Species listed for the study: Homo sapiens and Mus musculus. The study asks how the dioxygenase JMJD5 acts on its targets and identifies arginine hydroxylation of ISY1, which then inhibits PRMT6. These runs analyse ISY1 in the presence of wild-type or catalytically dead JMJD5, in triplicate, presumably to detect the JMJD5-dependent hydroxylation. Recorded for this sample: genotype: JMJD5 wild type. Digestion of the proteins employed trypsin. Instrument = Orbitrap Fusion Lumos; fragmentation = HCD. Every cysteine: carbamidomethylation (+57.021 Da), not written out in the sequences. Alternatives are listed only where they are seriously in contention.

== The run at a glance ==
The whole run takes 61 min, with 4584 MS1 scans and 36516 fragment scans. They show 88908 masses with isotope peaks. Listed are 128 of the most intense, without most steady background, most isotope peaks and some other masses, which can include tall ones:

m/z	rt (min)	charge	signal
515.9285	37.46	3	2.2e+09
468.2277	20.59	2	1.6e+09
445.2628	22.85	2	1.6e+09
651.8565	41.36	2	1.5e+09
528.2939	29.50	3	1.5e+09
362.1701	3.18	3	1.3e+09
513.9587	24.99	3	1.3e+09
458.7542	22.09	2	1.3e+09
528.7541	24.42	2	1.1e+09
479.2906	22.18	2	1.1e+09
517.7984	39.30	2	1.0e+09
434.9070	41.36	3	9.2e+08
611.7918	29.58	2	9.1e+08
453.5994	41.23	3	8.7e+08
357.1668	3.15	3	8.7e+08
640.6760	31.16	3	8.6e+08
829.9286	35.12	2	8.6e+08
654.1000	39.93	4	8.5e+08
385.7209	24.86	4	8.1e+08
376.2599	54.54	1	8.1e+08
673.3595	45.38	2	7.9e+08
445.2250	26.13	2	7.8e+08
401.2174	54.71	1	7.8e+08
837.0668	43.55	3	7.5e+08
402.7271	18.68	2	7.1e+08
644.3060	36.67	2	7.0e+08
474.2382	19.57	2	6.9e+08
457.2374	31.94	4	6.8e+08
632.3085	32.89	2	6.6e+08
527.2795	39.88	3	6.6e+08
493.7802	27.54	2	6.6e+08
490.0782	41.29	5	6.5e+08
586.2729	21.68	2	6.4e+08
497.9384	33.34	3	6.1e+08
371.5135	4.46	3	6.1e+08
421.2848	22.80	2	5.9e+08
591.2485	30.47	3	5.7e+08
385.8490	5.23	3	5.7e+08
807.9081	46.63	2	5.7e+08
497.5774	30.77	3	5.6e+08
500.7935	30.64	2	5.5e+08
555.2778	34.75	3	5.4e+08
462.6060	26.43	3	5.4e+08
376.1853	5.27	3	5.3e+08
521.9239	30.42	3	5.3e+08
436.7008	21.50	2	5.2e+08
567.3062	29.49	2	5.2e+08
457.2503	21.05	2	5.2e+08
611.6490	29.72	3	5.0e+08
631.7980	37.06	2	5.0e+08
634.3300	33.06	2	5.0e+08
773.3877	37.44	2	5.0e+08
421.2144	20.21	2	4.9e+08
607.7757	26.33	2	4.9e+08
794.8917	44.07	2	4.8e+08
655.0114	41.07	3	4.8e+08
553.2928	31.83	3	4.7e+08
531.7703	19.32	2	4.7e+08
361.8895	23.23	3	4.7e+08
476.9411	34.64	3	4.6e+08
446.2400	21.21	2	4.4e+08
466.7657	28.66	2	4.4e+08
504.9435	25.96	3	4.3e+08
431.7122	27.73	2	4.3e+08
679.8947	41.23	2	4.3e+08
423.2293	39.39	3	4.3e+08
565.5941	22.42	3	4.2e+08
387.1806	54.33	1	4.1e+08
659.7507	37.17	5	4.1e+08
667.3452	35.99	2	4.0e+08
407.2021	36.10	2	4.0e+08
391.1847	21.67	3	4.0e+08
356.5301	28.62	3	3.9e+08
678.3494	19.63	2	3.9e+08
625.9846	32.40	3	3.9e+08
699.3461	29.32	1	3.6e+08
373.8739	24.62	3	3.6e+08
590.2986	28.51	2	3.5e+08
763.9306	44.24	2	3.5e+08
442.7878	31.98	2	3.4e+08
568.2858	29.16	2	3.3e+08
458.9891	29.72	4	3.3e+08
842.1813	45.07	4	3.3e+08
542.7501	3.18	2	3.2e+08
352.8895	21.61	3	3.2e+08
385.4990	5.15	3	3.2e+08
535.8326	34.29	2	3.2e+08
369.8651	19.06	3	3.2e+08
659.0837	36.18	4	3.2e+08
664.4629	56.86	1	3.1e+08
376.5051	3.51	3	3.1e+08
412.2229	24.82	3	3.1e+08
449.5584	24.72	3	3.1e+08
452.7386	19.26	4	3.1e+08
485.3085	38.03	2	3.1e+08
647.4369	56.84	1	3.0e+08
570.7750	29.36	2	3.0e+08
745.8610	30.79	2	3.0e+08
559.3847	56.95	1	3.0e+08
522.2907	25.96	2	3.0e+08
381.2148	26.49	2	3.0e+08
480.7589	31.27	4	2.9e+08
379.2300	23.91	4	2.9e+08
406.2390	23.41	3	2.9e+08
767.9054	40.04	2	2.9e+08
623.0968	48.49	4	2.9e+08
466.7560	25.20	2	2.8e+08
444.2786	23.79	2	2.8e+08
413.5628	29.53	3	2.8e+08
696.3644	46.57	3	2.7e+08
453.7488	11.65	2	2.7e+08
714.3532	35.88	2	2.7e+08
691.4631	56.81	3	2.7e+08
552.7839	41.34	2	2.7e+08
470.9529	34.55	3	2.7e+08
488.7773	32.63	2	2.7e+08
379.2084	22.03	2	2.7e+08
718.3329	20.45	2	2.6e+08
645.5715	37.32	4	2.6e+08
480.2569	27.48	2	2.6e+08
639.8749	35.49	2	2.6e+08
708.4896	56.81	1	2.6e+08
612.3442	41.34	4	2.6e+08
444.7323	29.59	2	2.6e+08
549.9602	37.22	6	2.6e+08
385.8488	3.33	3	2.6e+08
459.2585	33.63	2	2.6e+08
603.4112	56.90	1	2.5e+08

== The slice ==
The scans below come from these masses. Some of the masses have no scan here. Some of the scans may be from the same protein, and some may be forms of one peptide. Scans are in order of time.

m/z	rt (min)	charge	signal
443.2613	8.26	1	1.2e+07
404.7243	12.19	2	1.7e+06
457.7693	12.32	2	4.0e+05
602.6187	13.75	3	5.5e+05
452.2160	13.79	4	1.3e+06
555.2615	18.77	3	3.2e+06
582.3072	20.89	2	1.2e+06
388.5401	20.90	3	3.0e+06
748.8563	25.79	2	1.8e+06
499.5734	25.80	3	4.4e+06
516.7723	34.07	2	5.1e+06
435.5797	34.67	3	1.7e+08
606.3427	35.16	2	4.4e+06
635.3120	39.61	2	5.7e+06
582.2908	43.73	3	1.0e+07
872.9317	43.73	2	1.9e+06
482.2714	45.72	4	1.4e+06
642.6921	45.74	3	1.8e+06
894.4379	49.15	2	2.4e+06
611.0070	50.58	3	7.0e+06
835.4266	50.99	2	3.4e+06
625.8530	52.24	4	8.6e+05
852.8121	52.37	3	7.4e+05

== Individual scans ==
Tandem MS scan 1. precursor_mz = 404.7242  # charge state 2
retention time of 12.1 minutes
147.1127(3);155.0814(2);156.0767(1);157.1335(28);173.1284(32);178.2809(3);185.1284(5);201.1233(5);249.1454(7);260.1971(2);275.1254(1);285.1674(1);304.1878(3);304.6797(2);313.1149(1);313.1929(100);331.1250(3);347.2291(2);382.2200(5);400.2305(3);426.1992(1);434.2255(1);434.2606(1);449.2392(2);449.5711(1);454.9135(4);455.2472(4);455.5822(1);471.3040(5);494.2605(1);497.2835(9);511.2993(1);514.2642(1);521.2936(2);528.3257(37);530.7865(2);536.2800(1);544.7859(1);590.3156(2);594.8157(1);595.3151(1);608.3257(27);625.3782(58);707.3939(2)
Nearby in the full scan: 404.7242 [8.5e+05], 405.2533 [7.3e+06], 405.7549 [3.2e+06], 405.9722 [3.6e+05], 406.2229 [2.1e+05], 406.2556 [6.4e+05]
Match: TVSSSSLK
Estimated probability: 99%
Identified fragments:
m/z 173.1284: a2
m/z 608.3257: y6
m/z 201.1233: b2
m/z 147.1127: y1
m/z 260.1971: y2
m/z 590.3156: y6-H2O
m/z 521.2936: y5
m/z 707.3939: y7
m/z 347.2291: y3
m/z 434.2606: y4

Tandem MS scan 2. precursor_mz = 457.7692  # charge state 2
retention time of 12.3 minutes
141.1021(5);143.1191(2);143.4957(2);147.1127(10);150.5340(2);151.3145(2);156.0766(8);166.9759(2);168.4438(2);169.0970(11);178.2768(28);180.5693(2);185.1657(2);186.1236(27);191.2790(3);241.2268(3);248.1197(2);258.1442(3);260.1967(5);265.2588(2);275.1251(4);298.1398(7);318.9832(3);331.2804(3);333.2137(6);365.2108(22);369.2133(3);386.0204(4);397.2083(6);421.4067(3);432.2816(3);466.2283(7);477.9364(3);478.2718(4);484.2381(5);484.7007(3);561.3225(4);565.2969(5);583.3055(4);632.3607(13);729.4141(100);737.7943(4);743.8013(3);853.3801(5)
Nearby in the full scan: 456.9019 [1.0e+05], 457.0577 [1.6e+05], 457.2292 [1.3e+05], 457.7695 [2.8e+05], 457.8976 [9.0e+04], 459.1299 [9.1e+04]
Match: GKPAEVSVK
Estimated probability: 99%
Identified fragments:
m/z 729.4141: y7
m/z 186.1236: b2
m/z 365.2108: y7 2+
m/z 632.3607: y6
m/z 169.0970: b2-NH3
m/z 147.1127: y1
m/z 298.1398: int. PAE
m/z 466.2283: b5-NH3
m/z 333.2137: y3
m/z 397.2083: int. PAEV
m/z 565.2969: b6-NH3
m/z 484.2381: int. PAEVS
m/z 561.3225: y5
m/z 583.3055: int. PAEVSV
m/z 432.2816: y4

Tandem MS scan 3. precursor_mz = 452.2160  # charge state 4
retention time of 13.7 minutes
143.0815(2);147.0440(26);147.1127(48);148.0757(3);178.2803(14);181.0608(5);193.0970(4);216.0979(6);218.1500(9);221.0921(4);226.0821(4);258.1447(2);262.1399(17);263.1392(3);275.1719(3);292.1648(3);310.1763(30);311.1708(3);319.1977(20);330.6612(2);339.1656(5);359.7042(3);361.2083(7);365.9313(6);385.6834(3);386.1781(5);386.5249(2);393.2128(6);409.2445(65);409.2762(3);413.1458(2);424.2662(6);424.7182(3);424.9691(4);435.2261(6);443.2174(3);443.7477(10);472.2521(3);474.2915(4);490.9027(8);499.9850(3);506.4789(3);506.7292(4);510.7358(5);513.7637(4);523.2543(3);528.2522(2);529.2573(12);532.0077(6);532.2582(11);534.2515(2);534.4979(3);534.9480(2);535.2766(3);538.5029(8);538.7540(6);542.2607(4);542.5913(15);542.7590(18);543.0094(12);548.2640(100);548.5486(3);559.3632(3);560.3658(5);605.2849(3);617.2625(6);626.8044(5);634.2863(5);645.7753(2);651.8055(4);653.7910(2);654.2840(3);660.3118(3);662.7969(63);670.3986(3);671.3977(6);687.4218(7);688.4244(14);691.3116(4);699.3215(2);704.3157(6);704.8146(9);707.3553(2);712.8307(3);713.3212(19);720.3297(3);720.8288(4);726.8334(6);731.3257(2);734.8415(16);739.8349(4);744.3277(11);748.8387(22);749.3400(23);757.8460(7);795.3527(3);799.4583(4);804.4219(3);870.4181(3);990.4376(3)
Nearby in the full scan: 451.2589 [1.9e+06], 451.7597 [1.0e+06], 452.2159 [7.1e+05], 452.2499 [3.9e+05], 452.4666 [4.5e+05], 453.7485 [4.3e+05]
Match: YGNSSRDRYATTDTAK
Estimated probability: 99%
Identified fragments:
m/z 548.2640: y15 3+
m/z 147.1127: y1
m/z 319.1977: y3
m/z 529.2573: y14 3+
m/z 744.3277: b13 2+
m/z 218.1500: y2
m/z 193.0970: a2
m/z 513.7637: y9 2+
m/z 221.0921: b2
m/z 535.2766: y5
m/z 870.4181: y8
m/z 707.3553: y7

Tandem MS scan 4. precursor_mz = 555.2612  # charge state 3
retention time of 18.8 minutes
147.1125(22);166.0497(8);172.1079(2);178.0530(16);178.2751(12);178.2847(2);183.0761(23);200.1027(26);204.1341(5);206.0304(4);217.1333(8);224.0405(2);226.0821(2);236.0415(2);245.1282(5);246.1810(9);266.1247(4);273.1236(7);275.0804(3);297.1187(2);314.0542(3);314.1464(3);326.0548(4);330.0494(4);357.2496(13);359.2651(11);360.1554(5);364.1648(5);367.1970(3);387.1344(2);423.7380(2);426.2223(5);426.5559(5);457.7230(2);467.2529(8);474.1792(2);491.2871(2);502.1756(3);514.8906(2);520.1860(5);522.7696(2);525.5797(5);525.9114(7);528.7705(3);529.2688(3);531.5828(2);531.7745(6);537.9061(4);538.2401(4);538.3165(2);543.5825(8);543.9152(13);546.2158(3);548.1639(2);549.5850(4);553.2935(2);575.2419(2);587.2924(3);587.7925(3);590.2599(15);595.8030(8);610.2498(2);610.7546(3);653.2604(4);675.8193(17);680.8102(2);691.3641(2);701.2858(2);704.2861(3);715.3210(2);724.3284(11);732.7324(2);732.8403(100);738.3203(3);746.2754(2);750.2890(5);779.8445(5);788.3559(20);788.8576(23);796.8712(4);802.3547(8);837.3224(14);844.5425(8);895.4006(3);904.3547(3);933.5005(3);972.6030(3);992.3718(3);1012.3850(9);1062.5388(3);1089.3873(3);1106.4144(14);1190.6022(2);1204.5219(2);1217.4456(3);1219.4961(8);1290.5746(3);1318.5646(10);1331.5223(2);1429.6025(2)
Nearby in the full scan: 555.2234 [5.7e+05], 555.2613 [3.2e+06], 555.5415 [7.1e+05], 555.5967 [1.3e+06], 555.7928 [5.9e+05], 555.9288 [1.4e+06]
Match: AQNCQESRESDLVK
Estimated probability: 99%
Identified fragments:
m/z 732.8403: y12 2+
m/z 200.1027: b2
m/z 788.8576: y13-NH3 2+ iso1
m/z 183.0761: b2-NH3
m/z 147.1125: y1
m/z 788.3559: y13-NH3 2+
m/z 675.8193: y11 2+
m/z 724.3284: y12-NH3 2+
m/z 359.2651: y3
m/z 246.1810: y2
m/z 467.2529: y8 2+
m/z 595.8030: y10 2+
m/z 531.7745: y9 2+
m/z 549.5850: prec-NH3 3+
m/z 796.8712: y13 2+
m/z 653.2604: b11 2+
m/z 933.5005: y8
m/z 275.0804: int. NC
m/z 587.7925: y10-NH3 2+ iso1
m/z 314.1464: b3
m/z 1062.5388: y9
m/z 587.2924: y10-NH3 2+
m/z 172.1079: a2
m/z 474.1792: b4
m/z 423.7380: y7 2+
m/z 297.1187: b3-NH3
m/z 1190.6022: y10
m/z 522.7696: y9-H2O 2+
m/z 531.5828: y13 3+
m/z 701.2858: b12-NH3 2+

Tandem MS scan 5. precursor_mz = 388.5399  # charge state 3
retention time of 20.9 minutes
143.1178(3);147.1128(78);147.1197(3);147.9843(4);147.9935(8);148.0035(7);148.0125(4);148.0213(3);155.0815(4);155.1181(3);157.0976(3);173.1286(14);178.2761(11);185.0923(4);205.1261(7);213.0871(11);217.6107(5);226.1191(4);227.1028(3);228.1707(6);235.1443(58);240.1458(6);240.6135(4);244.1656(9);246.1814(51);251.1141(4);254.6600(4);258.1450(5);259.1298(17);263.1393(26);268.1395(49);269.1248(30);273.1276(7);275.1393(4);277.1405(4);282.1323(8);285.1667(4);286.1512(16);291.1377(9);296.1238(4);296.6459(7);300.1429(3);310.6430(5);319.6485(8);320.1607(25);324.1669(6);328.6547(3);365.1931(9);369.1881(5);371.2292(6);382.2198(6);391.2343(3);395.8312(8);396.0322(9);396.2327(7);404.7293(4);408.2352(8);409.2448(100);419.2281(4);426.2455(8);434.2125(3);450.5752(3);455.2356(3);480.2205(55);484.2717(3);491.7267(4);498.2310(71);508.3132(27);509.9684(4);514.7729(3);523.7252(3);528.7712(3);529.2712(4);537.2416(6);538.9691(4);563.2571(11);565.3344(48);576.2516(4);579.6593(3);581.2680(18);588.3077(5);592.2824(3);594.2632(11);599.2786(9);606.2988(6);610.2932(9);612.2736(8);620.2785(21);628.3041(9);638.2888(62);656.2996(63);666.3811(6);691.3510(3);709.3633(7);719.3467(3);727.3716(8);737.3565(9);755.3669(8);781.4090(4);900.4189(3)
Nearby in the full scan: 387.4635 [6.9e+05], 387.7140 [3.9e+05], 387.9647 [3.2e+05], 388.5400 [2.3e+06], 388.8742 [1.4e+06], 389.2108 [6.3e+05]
Match: ERPDTGVYVK
Estimated probability: 99%
Identified fragments:
m/z 409.2448: y3
m/z 147.1128: y1
m/z 498.2310: b4
m/z 656.2996: b6
m/z 638.2888: b6-H2O
m/z 235.1443: int. VY-CO
m/z 480.2205: b4-H2O
m/z 246.1814: y2
m/z 268.1395: b2-H2O
m/z 565.3344: y5
m/z 269.1248: b2-NH3
m/z 508.3132: y4
m/z 263.1393: int. VY
m/z 320.1607: int. GVY
m/z 581.2680: b5-H2O
m/z 286.1512: b2
m/z 213.0871: int. PD
m/z 628.3041: a6
m/z 365.1931: b3-H2O
m/z 599.2786: b5
m/z 737.3565: b7-H2O
m/z 291.1377: b5-H2O 2+
m/z 727.3716: a7
m/z 755.3669: b7
m/z 319.6485: b6-H2O 2+
m/z 205.1261: y3 2+
m/z 666.3811: y6
m/z 228.1707: y2-H2O
m/z 369.1881: int. RPD
m/z 258.1450: int. TGV
m/z 419.2281: int. GVYV
m/z 185.0923: int. PD-CO
m/z 240.6135: b4-H2O 2+
m/z 781.4090: y7
m/z 254.6600: y4 2+
m/z 300.1429: b5 2+
m/z 391.2343: y3-H2O
m/z 328.6547: b6 2+
m/z 157.0976: int. GV
m/z 900.4189: b8-H2O

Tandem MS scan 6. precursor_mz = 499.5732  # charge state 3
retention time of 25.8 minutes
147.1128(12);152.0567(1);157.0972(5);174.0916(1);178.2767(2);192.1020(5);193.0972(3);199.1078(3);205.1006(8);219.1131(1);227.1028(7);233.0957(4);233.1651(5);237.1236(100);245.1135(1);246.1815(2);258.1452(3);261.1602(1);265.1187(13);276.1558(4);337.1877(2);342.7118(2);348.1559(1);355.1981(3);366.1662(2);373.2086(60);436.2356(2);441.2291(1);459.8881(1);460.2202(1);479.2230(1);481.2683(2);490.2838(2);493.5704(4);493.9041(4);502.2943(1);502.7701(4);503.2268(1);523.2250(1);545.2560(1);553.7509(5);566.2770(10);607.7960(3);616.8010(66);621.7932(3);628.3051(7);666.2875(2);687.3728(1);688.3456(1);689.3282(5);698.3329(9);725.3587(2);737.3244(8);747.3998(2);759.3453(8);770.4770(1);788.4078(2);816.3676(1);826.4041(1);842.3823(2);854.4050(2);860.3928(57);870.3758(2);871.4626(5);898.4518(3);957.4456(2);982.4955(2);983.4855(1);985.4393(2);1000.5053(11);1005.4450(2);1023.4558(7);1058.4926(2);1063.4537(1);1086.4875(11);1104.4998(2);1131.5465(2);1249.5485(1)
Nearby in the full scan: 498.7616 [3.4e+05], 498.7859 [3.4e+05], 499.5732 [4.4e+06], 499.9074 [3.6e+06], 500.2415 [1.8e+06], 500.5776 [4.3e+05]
Match: TYTMEGIRGDPEK
Estimated probability: 99%
Identified fragments:
m/z 237.1236: a2
m/z 616.8010: y11 2+
m/z 373.2086: y3
m/z 265.1187: b2
m/z 147.1128: y1
m/z 1000.5053: y9
m/z 566.2770: y10 2+
m/z 698.3329: y12 2+
m/z 205.1006: int. TM-CO
m/z 227.1028: int. PE
m/z 871.4626: y8
m/z 689.3282: y12-H2O 2+
m/z 553.7509: b10-H2O 2+
m/z 233.0957: int. TM
m/z 493.9041: prec-H2O 3+ iso1
m/z 493.5704: prec-H2O 3+
m/z 276.1558: y2
m/z 607.7960: y11-H2O 2+
m/z 258.1452: y2-H2O
m/z 199.1078: int. PE-CO
m/z 355.1981: y3-H2O
m/z 436.2356: y8 2+
m/z 366.1662: b3
m/z 1131.5465: y10
m/z 982.4955: y9-H2O
m/z 348.1559: b3-H2O
m/z 545.2560: y5
m/z 983.4855: y9-NH3

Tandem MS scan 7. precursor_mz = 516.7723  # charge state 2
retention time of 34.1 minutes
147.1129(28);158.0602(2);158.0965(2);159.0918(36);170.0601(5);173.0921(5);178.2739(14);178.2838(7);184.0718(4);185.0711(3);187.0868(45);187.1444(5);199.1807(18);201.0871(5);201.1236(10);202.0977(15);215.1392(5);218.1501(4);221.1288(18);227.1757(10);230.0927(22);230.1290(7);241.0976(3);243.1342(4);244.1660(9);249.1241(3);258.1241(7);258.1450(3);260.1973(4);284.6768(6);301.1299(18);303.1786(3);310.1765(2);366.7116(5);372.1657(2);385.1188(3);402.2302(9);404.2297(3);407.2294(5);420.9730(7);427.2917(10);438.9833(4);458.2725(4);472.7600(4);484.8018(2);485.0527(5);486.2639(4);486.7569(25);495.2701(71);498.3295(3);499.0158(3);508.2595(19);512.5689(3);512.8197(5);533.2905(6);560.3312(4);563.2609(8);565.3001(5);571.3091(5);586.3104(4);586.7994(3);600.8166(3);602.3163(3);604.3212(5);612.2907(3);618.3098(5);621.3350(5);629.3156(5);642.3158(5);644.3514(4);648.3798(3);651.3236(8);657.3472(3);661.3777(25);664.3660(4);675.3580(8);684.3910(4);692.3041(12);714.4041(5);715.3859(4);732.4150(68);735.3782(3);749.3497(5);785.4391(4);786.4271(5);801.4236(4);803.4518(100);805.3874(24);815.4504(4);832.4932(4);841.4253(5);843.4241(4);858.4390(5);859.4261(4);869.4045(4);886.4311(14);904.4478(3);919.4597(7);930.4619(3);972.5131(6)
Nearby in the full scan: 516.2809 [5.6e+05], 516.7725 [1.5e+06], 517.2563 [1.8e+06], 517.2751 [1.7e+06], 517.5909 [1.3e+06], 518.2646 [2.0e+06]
Match: [Carbamyl]-WAATRWAK
Estimated probability: 85%
Identified fragments:
m/z 803.4518: y7
m/z 732.4150: y6
m/z 159.0918: imm(W)
m/z 147.1129: y1
m/z 661.3777: y5
m/z 230.0927: b1
m/z 508.2595: prec-NH3 2+
m/z 301.1299: b2
m/z 202.0977: a1
m/z 886.4311: b7
m/z 201.1236: y2-NH3
m/z 402.2302: y7 2+
m/z 230.1290: int. WA-CO
m/z 258.1241: int. WA
m/z 366.7116: y6 2+
m/z 629.3156: b5
m/z 714.4041: y6-H2O
m/z 786.4271: y7-NH3
m/z 858.4390: a7
m/z 173.0921: int. AT
m/z 869.4045: b7-NH3
m/z 644.3514: y5-NH3
m/z 218.1501: y2
m/z 715.3859: y6-NH3
m/z 560.3312: y4
m/z 785.4391: y7-H2O
m/z 404.2297: y3
m/z 612.2907: b5-NH3
m/z 372.1657: b3

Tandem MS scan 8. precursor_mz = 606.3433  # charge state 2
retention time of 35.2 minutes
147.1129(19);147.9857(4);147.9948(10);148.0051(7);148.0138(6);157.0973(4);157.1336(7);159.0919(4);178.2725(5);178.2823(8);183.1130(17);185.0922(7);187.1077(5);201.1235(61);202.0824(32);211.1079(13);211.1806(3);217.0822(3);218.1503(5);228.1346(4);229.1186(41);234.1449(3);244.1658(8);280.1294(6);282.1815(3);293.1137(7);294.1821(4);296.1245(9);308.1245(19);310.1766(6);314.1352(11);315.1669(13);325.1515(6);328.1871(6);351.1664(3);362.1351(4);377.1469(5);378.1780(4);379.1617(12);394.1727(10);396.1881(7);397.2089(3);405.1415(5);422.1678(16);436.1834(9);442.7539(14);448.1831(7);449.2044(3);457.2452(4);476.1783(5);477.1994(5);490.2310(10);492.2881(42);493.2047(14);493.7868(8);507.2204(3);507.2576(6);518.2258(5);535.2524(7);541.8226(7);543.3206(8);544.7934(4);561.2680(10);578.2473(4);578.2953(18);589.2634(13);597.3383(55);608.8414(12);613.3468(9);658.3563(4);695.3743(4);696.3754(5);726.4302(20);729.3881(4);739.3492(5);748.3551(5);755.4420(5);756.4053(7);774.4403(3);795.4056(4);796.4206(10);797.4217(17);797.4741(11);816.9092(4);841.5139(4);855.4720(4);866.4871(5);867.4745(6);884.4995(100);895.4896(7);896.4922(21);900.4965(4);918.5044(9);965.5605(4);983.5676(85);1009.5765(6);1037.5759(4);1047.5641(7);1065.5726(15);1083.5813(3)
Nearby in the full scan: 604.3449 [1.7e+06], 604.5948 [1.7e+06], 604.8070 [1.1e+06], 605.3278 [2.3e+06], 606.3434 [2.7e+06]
Match: EVVSALRYFK
Estimated probability: 99%
Identified fragments:
m/z 884.4995: y7
m/z 983.5676: y8
m/z 201.1235: a2
m/z 597.3383: prec-H2O 2+
m/z 492.2881: y8 2+
m/z 229.1186: b2
m/z 726.4302: y5
m/z 147.1129: y1
m/z 1065.5726: b9
m/z 442.7539: y7 2+
m/z 211.1079: b2-H2O
m/z 797.4741: y6
m/z 613.3468: y4
m/z 918.5044: b8
m/z 541.8226: y9 2+
m/z 1047.5641: b9-H2O
m/z 328.1871: b3
m/z 867.4745: y7-NH3
m/z 310.1766: b3-H2O
m/z 866.4871: y7-H2O
m/z 755.4420: b7
m/z 187.1077: int. VS
m/z 294.1821: y2
m/z 1037.5759: a9
m/z 900.4965: b8-H2O
m/z 965.5605: y8-H2O
m/z 457.2452: y3
m/z 397.2089: b4-H2O

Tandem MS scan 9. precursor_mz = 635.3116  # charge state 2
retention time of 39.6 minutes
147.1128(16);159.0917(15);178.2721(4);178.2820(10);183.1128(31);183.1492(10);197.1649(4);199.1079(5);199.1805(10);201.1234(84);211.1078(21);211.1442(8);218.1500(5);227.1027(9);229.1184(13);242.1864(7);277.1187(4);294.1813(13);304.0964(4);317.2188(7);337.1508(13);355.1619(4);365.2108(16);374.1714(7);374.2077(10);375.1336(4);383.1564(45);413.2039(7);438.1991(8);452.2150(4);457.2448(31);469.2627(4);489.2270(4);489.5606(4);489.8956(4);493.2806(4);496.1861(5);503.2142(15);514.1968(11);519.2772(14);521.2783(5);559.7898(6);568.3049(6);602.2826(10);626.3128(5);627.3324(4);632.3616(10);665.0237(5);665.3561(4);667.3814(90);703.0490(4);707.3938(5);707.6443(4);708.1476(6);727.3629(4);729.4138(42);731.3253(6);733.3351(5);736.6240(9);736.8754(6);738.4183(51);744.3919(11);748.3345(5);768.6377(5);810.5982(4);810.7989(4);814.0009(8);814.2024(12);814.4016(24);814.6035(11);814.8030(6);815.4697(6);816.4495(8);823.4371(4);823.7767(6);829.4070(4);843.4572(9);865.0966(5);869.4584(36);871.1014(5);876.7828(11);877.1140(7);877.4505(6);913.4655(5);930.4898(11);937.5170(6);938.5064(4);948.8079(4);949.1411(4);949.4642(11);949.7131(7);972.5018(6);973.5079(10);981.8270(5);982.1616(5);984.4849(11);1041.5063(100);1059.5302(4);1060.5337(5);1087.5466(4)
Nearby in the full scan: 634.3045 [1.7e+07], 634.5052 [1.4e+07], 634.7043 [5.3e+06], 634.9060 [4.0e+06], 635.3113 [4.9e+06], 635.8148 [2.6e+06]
Match: EVGDMAPIYFK
Estimated probability: 99%
Identified fragments:
m/z 1041.5063: y9
m/z 667.3814: y5
m/z 201.1234: a2
m/z 738.4183: y6
m/z 383.1564: b4-H2O
m/z 869.4584: y7
m/z 457.2448: y3
m/z 211.1078: b2-H2O
m/z 147.1128: y1
m/z 229.1184: b2
m/z 294.1813: y2
m/z 514.1968: b5-H2O
m/z 984.4849: y8
m/z 183.1492: int. PI-CO
m/z 374.2077: int. PIY
m/z 211.1442: int. PI
m/z 521.2783: int. PIYF
m/z 626.3128: prec-H2O 2+
m/z 304.0964: int. GDM
m/z 375.1336: int. GDMA
Looks chimeric with: KIPEFEVENSPLSDVAK, charge 3, m/z 634.67; its peaks: y2 218.1500, b2 242.1864, y3 317.2188, y5 519.2772, y6 632.3616, y7 729.4138, b6 744.3919, y8 816.4495, b7 843.4572, y9 930.4898, b8 972.5018, y10 1059.5302

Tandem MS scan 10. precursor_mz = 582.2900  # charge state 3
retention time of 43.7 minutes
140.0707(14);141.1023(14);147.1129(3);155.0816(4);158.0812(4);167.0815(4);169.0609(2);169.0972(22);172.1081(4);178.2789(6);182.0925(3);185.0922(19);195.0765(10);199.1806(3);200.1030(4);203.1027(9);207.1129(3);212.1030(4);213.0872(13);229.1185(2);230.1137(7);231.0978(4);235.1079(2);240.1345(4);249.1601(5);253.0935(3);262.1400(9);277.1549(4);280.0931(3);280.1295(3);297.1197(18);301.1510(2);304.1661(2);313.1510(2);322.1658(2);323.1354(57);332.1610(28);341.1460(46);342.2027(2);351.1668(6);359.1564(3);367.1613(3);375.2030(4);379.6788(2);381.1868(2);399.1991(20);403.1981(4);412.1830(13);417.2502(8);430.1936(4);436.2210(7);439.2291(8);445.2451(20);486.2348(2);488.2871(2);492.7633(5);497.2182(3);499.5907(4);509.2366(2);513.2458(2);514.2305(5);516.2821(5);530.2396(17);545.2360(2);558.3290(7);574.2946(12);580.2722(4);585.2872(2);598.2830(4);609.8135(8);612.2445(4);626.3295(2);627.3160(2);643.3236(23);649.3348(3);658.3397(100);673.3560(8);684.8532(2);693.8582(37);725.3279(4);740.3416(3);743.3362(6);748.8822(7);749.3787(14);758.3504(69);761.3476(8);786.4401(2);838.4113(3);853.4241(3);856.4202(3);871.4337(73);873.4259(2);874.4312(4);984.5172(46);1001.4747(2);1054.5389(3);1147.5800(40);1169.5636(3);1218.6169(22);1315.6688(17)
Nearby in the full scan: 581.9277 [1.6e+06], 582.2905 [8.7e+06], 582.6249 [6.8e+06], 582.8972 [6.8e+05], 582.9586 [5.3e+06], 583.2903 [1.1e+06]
Match: ETQAPAYLIDLMHDK
Estimated probability: 99%
Identified fragments:
m/z 658.3397: y11 2+
m/z 871.4337: y7
m/z 758.3504: y6
m/z 341.1460: b3-H2O
m/z 984.5172: y8
m/z 1147.5800: y9
m/z 693.8582: y12 2+
m/z 332.1610: int. PAY
m/z 643.3236: y5
m/z 1218.6169: y10
m/z 169.0972: int. AP
m/z 399.1991: y3
m/z 445.2451: int. PAYL
m/z 530.2396: y4
m/z 1315.6688: y11
m/z 141.1023: int. AP-CO
m/z 749.3787: y13-NH3 2+
m/z 213.0872: b2-H2O
m/z 412.1830: b4-H2O
m/z 574.2946: y9 2+
m/z 203.1027: a2
m/z 262.1400: y2
m/z 761.3476: b7
m/z 673.3560: int. PAYLID
m/z 609.8135: y10 2+
m/z 436.2210: y7 2+
m/z 748.8822: y13-H2O 2+
m/z 558.3290: int. PAYLI
m/z 230.1137: int. TQ
m/z 743.3362: b7-H2O
m/z 249.1601: int. YL-CO
m/z 492.7633: y8 2+
m/z 240.1345: int. APA
m/z 403.1981: int. APAY
m/z 598.2830: b6
m/z 580.2722: b6-H2O
m/z 231.0978: b2
m/z 200.1030: y3 2+
m/z 277.1549: int. YL
m/z 430.1936: b4
m/z 874.4312: b8
m/z 212.1030: int. TQ-H2O
m/z 253.0935: int. HD
m/z 497.2182: int. DLMH
m/z 359.1564: b3
m/z 649.3348: y11-H2O 2+
m/z 856.4202: b8-H2O
m/z 853.4241: y7-H2O
m/z 147.1129: y1
m/z 207.1129: int. AY-CO
m/z 740.3416: y6-H2O
m/z 235.1079: int. AY
m/z 379.6788: y6 2+
m/z 684.8532: y12-H2O 2+
m/z 229.1185: int. ID
m/z 342.2027: int. LID
m/z 322.1658: y5 2+
m/z 301.1510: int. TQA
m/z 381.1868: y3-H2O
m/z 509.2366: b5-H2O

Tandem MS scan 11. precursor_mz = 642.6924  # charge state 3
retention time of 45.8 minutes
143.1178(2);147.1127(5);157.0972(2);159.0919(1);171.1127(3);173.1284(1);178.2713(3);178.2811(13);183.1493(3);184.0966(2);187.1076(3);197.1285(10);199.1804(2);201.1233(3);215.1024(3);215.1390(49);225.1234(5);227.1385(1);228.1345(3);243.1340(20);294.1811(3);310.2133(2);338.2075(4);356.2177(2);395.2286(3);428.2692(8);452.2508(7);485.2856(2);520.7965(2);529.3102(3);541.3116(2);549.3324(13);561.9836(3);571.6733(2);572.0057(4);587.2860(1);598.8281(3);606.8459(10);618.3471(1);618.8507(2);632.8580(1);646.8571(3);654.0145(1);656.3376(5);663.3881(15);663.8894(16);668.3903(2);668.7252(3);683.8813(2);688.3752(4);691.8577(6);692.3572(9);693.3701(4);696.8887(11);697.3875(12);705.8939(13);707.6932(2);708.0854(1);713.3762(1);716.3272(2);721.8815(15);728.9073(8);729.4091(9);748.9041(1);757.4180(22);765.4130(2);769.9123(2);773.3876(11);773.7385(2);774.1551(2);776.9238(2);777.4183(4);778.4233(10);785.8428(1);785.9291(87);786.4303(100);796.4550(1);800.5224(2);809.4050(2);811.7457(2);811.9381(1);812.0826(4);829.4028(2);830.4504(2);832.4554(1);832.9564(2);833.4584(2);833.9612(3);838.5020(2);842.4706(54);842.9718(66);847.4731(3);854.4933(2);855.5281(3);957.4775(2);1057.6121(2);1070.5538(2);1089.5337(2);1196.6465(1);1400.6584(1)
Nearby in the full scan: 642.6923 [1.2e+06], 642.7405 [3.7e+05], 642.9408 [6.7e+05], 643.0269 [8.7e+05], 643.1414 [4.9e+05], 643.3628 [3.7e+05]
Match: EIIGGMLDIEPRLWRK
Estimated probability: 85%
Other possibilities: EIIGGMLDLEPRLWRK (confidence 10%)
Mass alone cannot separate the I and L versions.
Identified fragments (best match):
m/z 786.4303: y13 2+ iso1
m/z 785.9291: y13 2+
m/z 842.9718: y14 2+ iso1
m/z 842.4706: y14 2+
m/z 215.1390: a2
m/z 757.4180: y12 2+
m/z 243.1340: b2
m/z 663.8894: y10 2+ iso1
m/z 663.3881: y10 2+
m/z 549.3324: y8 2+
m/z 606.8459: y9 2+
m/z 729.4091: y11 2+ iso1
m/z 728.9073: y11 2+
m/z 428.2692: y6 2+
m/z 452.2508: b5-H2O
m/z 225.1234: b2-H2O
m/z 147.1127: y1
m/z 777.4183: y13-NH3 2+
m/z 338.2075: b3-H2O
m/z 833.9612: y14-NH3 2+
m/z 395.2286: b4-H2O
m/z 228.1345: int. IGG
m/z 855.5281: y6
m/z 561.9836: y14 3+
m/z 171.1127: int. IG
m/z 833.4584: y14-H2O 2+
m/z 776.9238: y13-H2O 2+
m/z 143.1178: int. IG-CO
m/z 356.2177: b3
m/z 838.5020: y6-NH3
m/z 748.9041: y12-NH3 2+
m/z 159.0919: imm(W)

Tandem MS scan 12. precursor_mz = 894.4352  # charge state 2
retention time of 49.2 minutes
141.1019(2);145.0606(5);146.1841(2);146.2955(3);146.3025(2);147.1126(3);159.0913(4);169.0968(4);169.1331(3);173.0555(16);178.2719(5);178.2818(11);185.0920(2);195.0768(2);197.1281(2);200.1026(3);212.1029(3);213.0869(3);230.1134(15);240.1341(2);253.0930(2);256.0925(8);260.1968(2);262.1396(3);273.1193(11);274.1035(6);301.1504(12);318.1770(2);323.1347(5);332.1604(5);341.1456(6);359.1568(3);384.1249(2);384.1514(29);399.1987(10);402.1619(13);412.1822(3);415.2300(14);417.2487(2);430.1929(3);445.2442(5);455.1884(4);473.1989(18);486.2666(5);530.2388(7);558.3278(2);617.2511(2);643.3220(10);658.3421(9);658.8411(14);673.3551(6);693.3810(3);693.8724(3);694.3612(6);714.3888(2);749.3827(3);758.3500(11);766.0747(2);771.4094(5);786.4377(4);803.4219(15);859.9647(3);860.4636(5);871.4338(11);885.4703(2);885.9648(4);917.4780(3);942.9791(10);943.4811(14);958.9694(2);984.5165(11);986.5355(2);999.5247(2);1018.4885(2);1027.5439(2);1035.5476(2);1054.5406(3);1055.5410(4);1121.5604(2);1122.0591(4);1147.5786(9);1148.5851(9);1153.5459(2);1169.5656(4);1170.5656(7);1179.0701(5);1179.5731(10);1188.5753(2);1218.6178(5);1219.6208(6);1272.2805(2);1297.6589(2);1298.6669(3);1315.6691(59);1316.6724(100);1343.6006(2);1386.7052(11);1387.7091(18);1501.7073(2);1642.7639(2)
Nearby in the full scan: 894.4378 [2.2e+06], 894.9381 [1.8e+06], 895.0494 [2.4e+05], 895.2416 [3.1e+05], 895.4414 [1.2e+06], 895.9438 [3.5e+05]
Compared with scan 10, this peptide measures about 43.01 Da heavier. Shared peaks include that scan's y5, y6, y7, y8, y9, y10, y11 and y11 2+. Moved by the same mass: scan 10's b2 to 274.1035, b3 to 402.1619, b4 to 473.1989.
Match: [Carbamyl]-ETQAPAYLIDLMHDK
Estimated probability: 90%
Identified fragments:
m/z 1315.6691: y11
m/z 384.1514: b3-H2O
m/z 473.1989: b4
m/z 1387.7091: y12 iso1
m/z 173.0555: b1
m/z 658.8411: y11 2+ iso1
m/z 402.1619: b3
m/z 301.1504: int. TQA
m/z 1386.7052: y12
m/z 758.3500: y6
m/z 984.5165: y8
m/z 871.4338: y7
m/z 643.3220: y5
m/z 399.1987: y3
m/z 1148.5851: y9 iso1
m/z 658.3421: y11 2+
m/z 1147.5786: y9
m/z 256.0925: b2-H2O
m/z 530.2388: y4
m/z 1219.6208: y10 iso1
m/z 274.1035: b2
m/z 673.3551: int. PAYLID
m/z 332.1604: int. PAY
m/z 445.2442: int. PAYL
m/z 145.0606: a1
m/z 1218.6178: y10
m/z 455.1884: b4-H2O
m/z 147.1126: y1
m/z 1298.6669: y11-H2O iso1
m/z 262.1396: y2
m/z 558.3278: int. PAYLI
m/z 1297.6589: y11-H2O
m/z 240.1341: int. APA

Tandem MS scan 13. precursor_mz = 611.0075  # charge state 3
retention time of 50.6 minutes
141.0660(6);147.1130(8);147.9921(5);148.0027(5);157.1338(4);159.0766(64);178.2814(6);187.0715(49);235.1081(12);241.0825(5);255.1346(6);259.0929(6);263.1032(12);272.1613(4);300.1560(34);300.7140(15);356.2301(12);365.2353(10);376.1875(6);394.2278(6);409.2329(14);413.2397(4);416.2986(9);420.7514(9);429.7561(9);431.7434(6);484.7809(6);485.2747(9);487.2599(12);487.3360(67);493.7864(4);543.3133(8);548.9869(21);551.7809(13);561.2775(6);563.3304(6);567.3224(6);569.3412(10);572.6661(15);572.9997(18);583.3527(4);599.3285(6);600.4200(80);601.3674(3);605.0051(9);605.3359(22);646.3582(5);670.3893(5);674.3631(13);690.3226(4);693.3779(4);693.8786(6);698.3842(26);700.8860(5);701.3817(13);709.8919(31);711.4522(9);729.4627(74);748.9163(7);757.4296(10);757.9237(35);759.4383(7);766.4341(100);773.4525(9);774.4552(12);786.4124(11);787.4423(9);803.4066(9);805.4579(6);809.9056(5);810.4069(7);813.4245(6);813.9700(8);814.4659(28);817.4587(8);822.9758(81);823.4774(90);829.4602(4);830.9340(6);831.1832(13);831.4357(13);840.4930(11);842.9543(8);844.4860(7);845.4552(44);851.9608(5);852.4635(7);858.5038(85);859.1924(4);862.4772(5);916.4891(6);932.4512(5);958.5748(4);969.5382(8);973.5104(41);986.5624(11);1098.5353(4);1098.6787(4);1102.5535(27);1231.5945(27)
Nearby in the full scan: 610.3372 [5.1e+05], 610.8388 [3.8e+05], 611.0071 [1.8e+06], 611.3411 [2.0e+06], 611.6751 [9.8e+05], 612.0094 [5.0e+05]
Match: DALLREFQEEIARLK
Estimated probability: 99%
Identified fragments:
m/z 766.4341: y12 2+
m/z 823.4774: y13 2+ iso1
m/z 858.5038: y7
m/z 822.9758: y13 2+
m/z 600.4200: y5
m/z 729.4627: y6
m/z 487.3360: y4
m/z 159.0766: a2
m/z 187.0715: b2
m/z 845.4552: b7
m/z 973.5104: b8
m/z 757.9237: y12-NH3 2+
m/z 300.1560: b3
m/z 709.8919: y11 2+
m/z 814.4659: y13-NH3 2+
m/z 1231.5945: b10
m/z 1102.5535: b9
m/z 698.3842: b6
m/z 605.3359: prec-NH3 3+
m/z 548.9869: y13 3+
m/z 572.9997: y14 3+ iso1
m/z 572.6661: y14 3+
m/z 300.7140: y5 2+
m/z 701.3817: y11-NH3 2+
m/z 551.7809: b9 2+
m/z 356.2301: y6-H2O 2+
m/z 487.2599: b8 2+
m/z 786.4124: b13 2+
m/z 986.5624: y8
m/z 840.4930: y7-H2O
m/z 757.4296: y12-H2O 2+
m/z 569.3412: b5
m/z 365.2353: y6 2+
m/z 711.4522: y6-H2O
m/z 485.2747: y8-NH3 2+
m/z 605.0051: prec-H2O 3+
m/z 420.7514: y7-H2O 2+
m/z 429.7561: y7 2+
m/z 416.2986: y3
m/z 147.1130: y1
m/z 813.9700: y13-H2O 2+
m/z 842.9543: b14 2+
m/z 969.5382: y8-NH3
m/z 817.4587: a7
m/z 484.7809: y8-H2O 2+
m/z 567.3224: y9 2+
m/z 259.0929: int. EE
m/z 561.2775: int. REFQ
m/z 700.8860: y11-H2O 2+
m/z 670.3893: a6
m/z 241.0825: int. EE-H2O
m/z 493.7864: y8 2+
m/z 272.1613: a3
m/z 413.2397: b4

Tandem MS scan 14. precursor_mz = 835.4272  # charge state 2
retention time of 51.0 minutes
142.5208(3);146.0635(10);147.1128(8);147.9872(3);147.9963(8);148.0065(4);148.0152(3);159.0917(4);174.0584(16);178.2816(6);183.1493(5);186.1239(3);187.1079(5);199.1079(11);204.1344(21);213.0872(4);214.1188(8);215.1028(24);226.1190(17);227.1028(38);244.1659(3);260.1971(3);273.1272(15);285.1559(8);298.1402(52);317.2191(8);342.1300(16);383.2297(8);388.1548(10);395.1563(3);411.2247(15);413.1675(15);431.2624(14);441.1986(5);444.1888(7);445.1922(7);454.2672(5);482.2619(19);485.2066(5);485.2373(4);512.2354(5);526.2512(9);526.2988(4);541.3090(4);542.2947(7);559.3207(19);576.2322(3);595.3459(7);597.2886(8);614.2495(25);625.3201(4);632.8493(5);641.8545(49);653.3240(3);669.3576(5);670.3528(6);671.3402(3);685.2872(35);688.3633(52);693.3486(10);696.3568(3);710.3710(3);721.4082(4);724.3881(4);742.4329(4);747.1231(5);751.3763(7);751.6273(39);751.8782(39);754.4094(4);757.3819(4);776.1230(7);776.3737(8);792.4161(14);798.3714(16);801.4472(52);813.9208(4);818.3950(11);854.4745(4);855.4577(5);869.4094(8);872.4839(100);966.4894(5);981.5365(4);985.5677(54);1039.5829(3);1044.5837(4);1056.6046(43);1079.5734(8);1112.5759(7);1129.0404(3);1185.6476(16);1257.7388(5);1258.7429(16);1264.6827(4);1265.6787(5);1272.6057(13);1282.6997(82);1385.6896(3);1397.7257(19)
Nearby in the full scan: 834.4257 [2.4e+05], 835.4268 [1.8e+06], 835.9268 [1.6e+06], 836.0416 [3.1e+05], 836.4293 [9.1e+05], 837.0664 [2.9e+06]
Match: [Carbamyl]-IGALCMNIIDHELK
Estimated probability: 40%
Identified fragments:
m/z 482.2619: y8-H2O 2+
m/z 1272.6057: y10
m/z 693.3486: y11 2+
m/z 147.1128: y1
m/z 214.1188: b2
m/z 285.1559: b3
m/z 1112.5759: y9
m/z 757.3819: y13 2+
m/z 981.5365: y8
m/z 754.4094: y6
m/z 526.2988: y4
m/z 186.1239: a2
m/z 260.1971: y2
m/z 1385.6896: y11

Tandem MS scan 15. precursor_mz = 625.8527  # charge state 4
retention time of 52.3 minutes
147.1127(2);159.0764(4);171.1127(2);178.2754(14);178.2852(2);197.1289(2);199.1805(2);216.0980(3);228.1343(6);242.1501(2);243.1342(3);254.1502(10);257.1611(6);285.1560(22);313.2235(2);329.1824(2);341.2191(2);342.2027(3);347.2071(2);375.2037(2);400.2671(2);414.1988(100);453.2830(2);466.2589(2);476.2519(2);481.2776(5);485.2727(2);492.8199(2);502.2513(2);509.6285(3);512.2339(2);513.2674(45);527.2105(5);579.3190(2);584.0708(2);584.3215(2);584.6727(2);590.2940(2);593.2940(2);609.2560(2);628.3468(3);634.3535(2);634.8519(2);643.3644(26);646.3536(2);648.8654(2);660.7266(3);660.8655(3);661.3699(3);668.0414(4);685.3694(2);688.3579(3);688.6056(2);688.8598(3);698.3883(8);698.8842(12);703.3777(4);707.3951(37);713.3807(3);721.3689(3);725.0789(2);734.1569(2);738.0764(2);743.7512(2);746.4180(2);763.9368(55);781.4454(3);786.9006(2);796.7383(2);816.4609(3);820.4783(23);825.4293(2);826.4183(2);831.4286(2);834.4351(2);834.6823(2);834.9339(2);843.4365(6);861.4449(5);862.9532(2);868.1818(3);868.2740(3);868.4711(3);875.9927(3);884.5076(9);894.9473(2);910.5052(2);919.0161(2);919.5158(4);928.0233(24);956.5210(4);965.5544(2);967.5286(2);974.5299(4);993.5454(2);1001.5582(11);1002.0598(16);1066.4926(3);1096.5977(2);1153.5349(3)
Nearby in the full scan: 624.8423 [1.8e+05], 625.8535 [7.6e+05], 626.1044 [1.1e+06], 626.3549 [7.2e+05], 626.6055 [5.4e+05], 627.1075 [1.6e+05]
Match: GTLGGLFSQILQGEDIVRERAIK
Estimated probability: 99%
Identified fragments:
m/z 763.9368: y13 2+
m/z 707.3951: y12 2+
m/z 643.3644: y11 2+
m/z 928.0233: y16 2+
m/z 820.4783: y14 2+
m/z 1002.0598: y17 2+ iso1
m/z 698.8842: y12-NH3 2+
m/z 1001.5582: y17 2+
m/z 254.1502: b3-H2O
m/z 884.5076: y15 2+
m/z 698.3883: y12-H2O 2+
m/z 228.1343: int. LGG
m/z 843.4365: b9-H2O
m/z 861.4449: b9
m/z 481.2776: b6-H2O
m/z 159.0764: b2
m/z 668.0414: y17 3+
m/z 974.5299: b10
m/z 919.5158: y16-NH3 2+
m/z 956.5210: b10-H2O
m/z 781.4454: y21 3+
m/z 216.0980: int. SQ
m/z 628.3468: b7-H2O
m/z 875.9927: y15-NH3 2+
m/z 509.6285: y13 3+
m/z 313.2235: y3-H2O
m/z 375.2037: int. GGLF
m/z 492.8199: y8 2+
m/z 329.1824: b4
m/z 743.7512: y20 3+
m/z 634.8519: y11-NH3 2+
m/z 646.3536: b7
m/z 147.1127: y1
m/z 476.2519: int. LFSQ
m/z 341.2191: int. LGGL
m/z 242.1501: int. QI
m/z 171.1127: int. LG
m/z 919.0161: y16-H2O 2+
m/z 634.3535: y11-H2O 2+

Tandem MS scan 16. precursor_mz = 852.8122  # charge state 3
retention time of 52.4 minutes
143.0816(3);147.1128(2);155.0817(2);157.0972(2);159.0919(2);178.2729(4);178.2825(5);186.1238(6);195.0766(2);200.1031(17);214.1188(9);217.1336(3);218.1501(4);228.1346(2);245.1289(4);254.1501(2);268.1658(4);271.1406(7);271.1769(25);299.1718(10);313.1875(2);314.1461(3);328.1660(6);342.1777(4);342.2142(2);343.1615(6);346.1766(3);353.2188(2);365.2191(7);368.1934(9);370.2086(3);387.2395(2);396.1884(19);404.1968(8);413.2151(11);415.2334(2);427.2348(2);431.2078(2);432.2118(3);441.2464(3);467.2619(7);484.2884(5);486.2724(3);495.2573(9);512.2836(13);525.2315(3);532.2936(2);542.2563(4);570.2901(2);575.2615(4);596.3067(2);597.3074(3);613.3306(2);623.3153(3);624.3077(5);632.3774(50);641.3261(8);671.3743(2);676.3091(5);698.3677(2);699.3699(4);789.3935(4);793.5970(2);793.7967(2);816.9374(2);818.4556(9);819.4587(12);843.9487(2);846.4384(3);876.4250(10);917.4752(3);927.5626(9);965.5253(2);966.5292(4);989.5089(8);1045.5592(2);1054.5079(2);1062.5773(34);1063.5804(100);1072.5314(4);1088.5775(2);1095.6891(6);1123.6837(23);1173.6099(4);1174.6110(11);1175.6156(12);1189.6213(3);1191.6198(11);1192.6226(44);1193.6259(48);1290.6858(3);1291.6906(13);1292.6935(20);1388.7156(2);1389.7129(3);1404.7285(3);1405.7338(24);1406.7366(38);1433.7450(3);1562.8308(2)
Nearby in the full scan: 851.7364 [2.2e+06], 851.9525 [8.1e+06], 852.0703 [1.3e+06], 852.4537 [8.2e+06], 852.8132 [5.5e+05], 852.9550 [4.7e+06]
Match: LTLTRLASAPVPFTVLSLTGNPCK
Estimated probability: 90%
Identified fragments:
m/z 1123.6837: b11
m/z 876.4250: y8
m/z 927.5626: b9
m/z 495.2573: y9 2+
m/z 404.1968: y3
m/z 989.5089: y9
m/z 1095.6891: a11
m/z 676.3091: y6
m/z 575.2615: y5
m/z 789.3935: y7
m/z 1433.7450: y13
m/z 1189.6213: y11
m/z 147.1128: y1
m/z 1088.5775: y10
Looks chimeric with: AAGVNVEPFWPGLFAK, charge 2, m/z 851.95; its peaks: b2 143.0816, b3 200.1031, y2 218.1501, b4 299.1718, y3 365.2191, b5 413.2151, b6 512.2836, y6 632.3774, b7 641.3261, y7 818.4556, y8 965.5253, y9 1062.5773, y10 1191.6198, y11 1290.6858, y12 1404.7285

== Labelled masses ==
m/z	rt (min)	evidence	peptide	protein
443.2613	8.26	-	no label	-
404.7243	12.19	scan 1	TVSSSSLK	CWF19L2
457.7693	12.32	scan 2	GKPAEVSVK	RAPGEF1
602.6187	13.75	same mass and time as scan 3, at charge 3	YGNSSRDRYATTDTAK	CWF19L2
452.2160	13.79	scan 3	YGNSSRDRYATTDTAK	CWF19L2
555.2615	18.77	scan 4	AQNCQESRESDLVK	CWF19L2
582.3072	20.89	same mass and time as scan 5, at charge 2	ERPDTGVYVK	KIF3B
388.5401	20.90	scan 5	ERPDTGVYVK	KIF3B
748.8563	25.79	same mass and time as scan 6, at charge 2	TYTMEGIRGDPEK	KIF3B
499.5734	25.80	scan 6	TYTMEGIRGDPEK	KIF3B
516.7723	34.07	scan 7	[Carbamyl]-WAATRWAK	RPL14
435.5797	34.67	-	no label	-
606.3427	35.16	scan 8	EVVSALRYFK	RAPGEF1
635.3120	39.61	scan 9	EVGDMAPIYFK	CWF19L2
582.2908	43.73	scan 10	ETQAPAYLIDLMHDK	KIFAP3
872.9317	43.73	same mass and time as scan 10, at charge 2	ETQAPAYLIDLMHDK	KIFAP3
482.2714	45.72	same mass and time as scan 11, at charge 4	EIIGGMLDIEPRLWRK	CWF19L2
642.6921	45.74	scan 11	EIIGGMLDIEPRLWRK	CWF19L2
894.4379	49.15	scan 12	[Carbamyl]-ETQAPAYLIDLMHDK	KIFAP3
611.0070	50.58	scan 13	DALLREFQEEIARLK	KIF3B
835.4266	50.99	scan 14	[Carbamyl]-IGALCMNIIDHELK (only a guess)	KIFAP3, if the peptide is right
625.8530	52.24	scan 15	GTLGGLFSQILQGEDIVRERAIK	API5
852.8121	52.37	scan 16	LTLTRLASAPVPFTVLSLTGNPCK	UBR4

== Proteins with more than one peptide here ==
- Scans 1, 3, 4, 9 and 11: 5 peptides of CWF19-like protein 2 (CWF19L2, Q2TBE0). These scans cover residues 164-171, 296-325, 776-786 and 848-863 of its 894 residues.
- Scans 2 and 8: 2 peptides of Rap guanine nucleotide exchange factor 1 (RAPGEF1, Q13905). These scans cover residues 34-42 and 99-108 of its 1077 residues.
- Scans 5, 6 and 13: 3 peptides of Kinesin-like protein KIF3B (KIF3B, O15066). These scans cover residues 103-115, 168-177 and 352-366 of its 747 residues.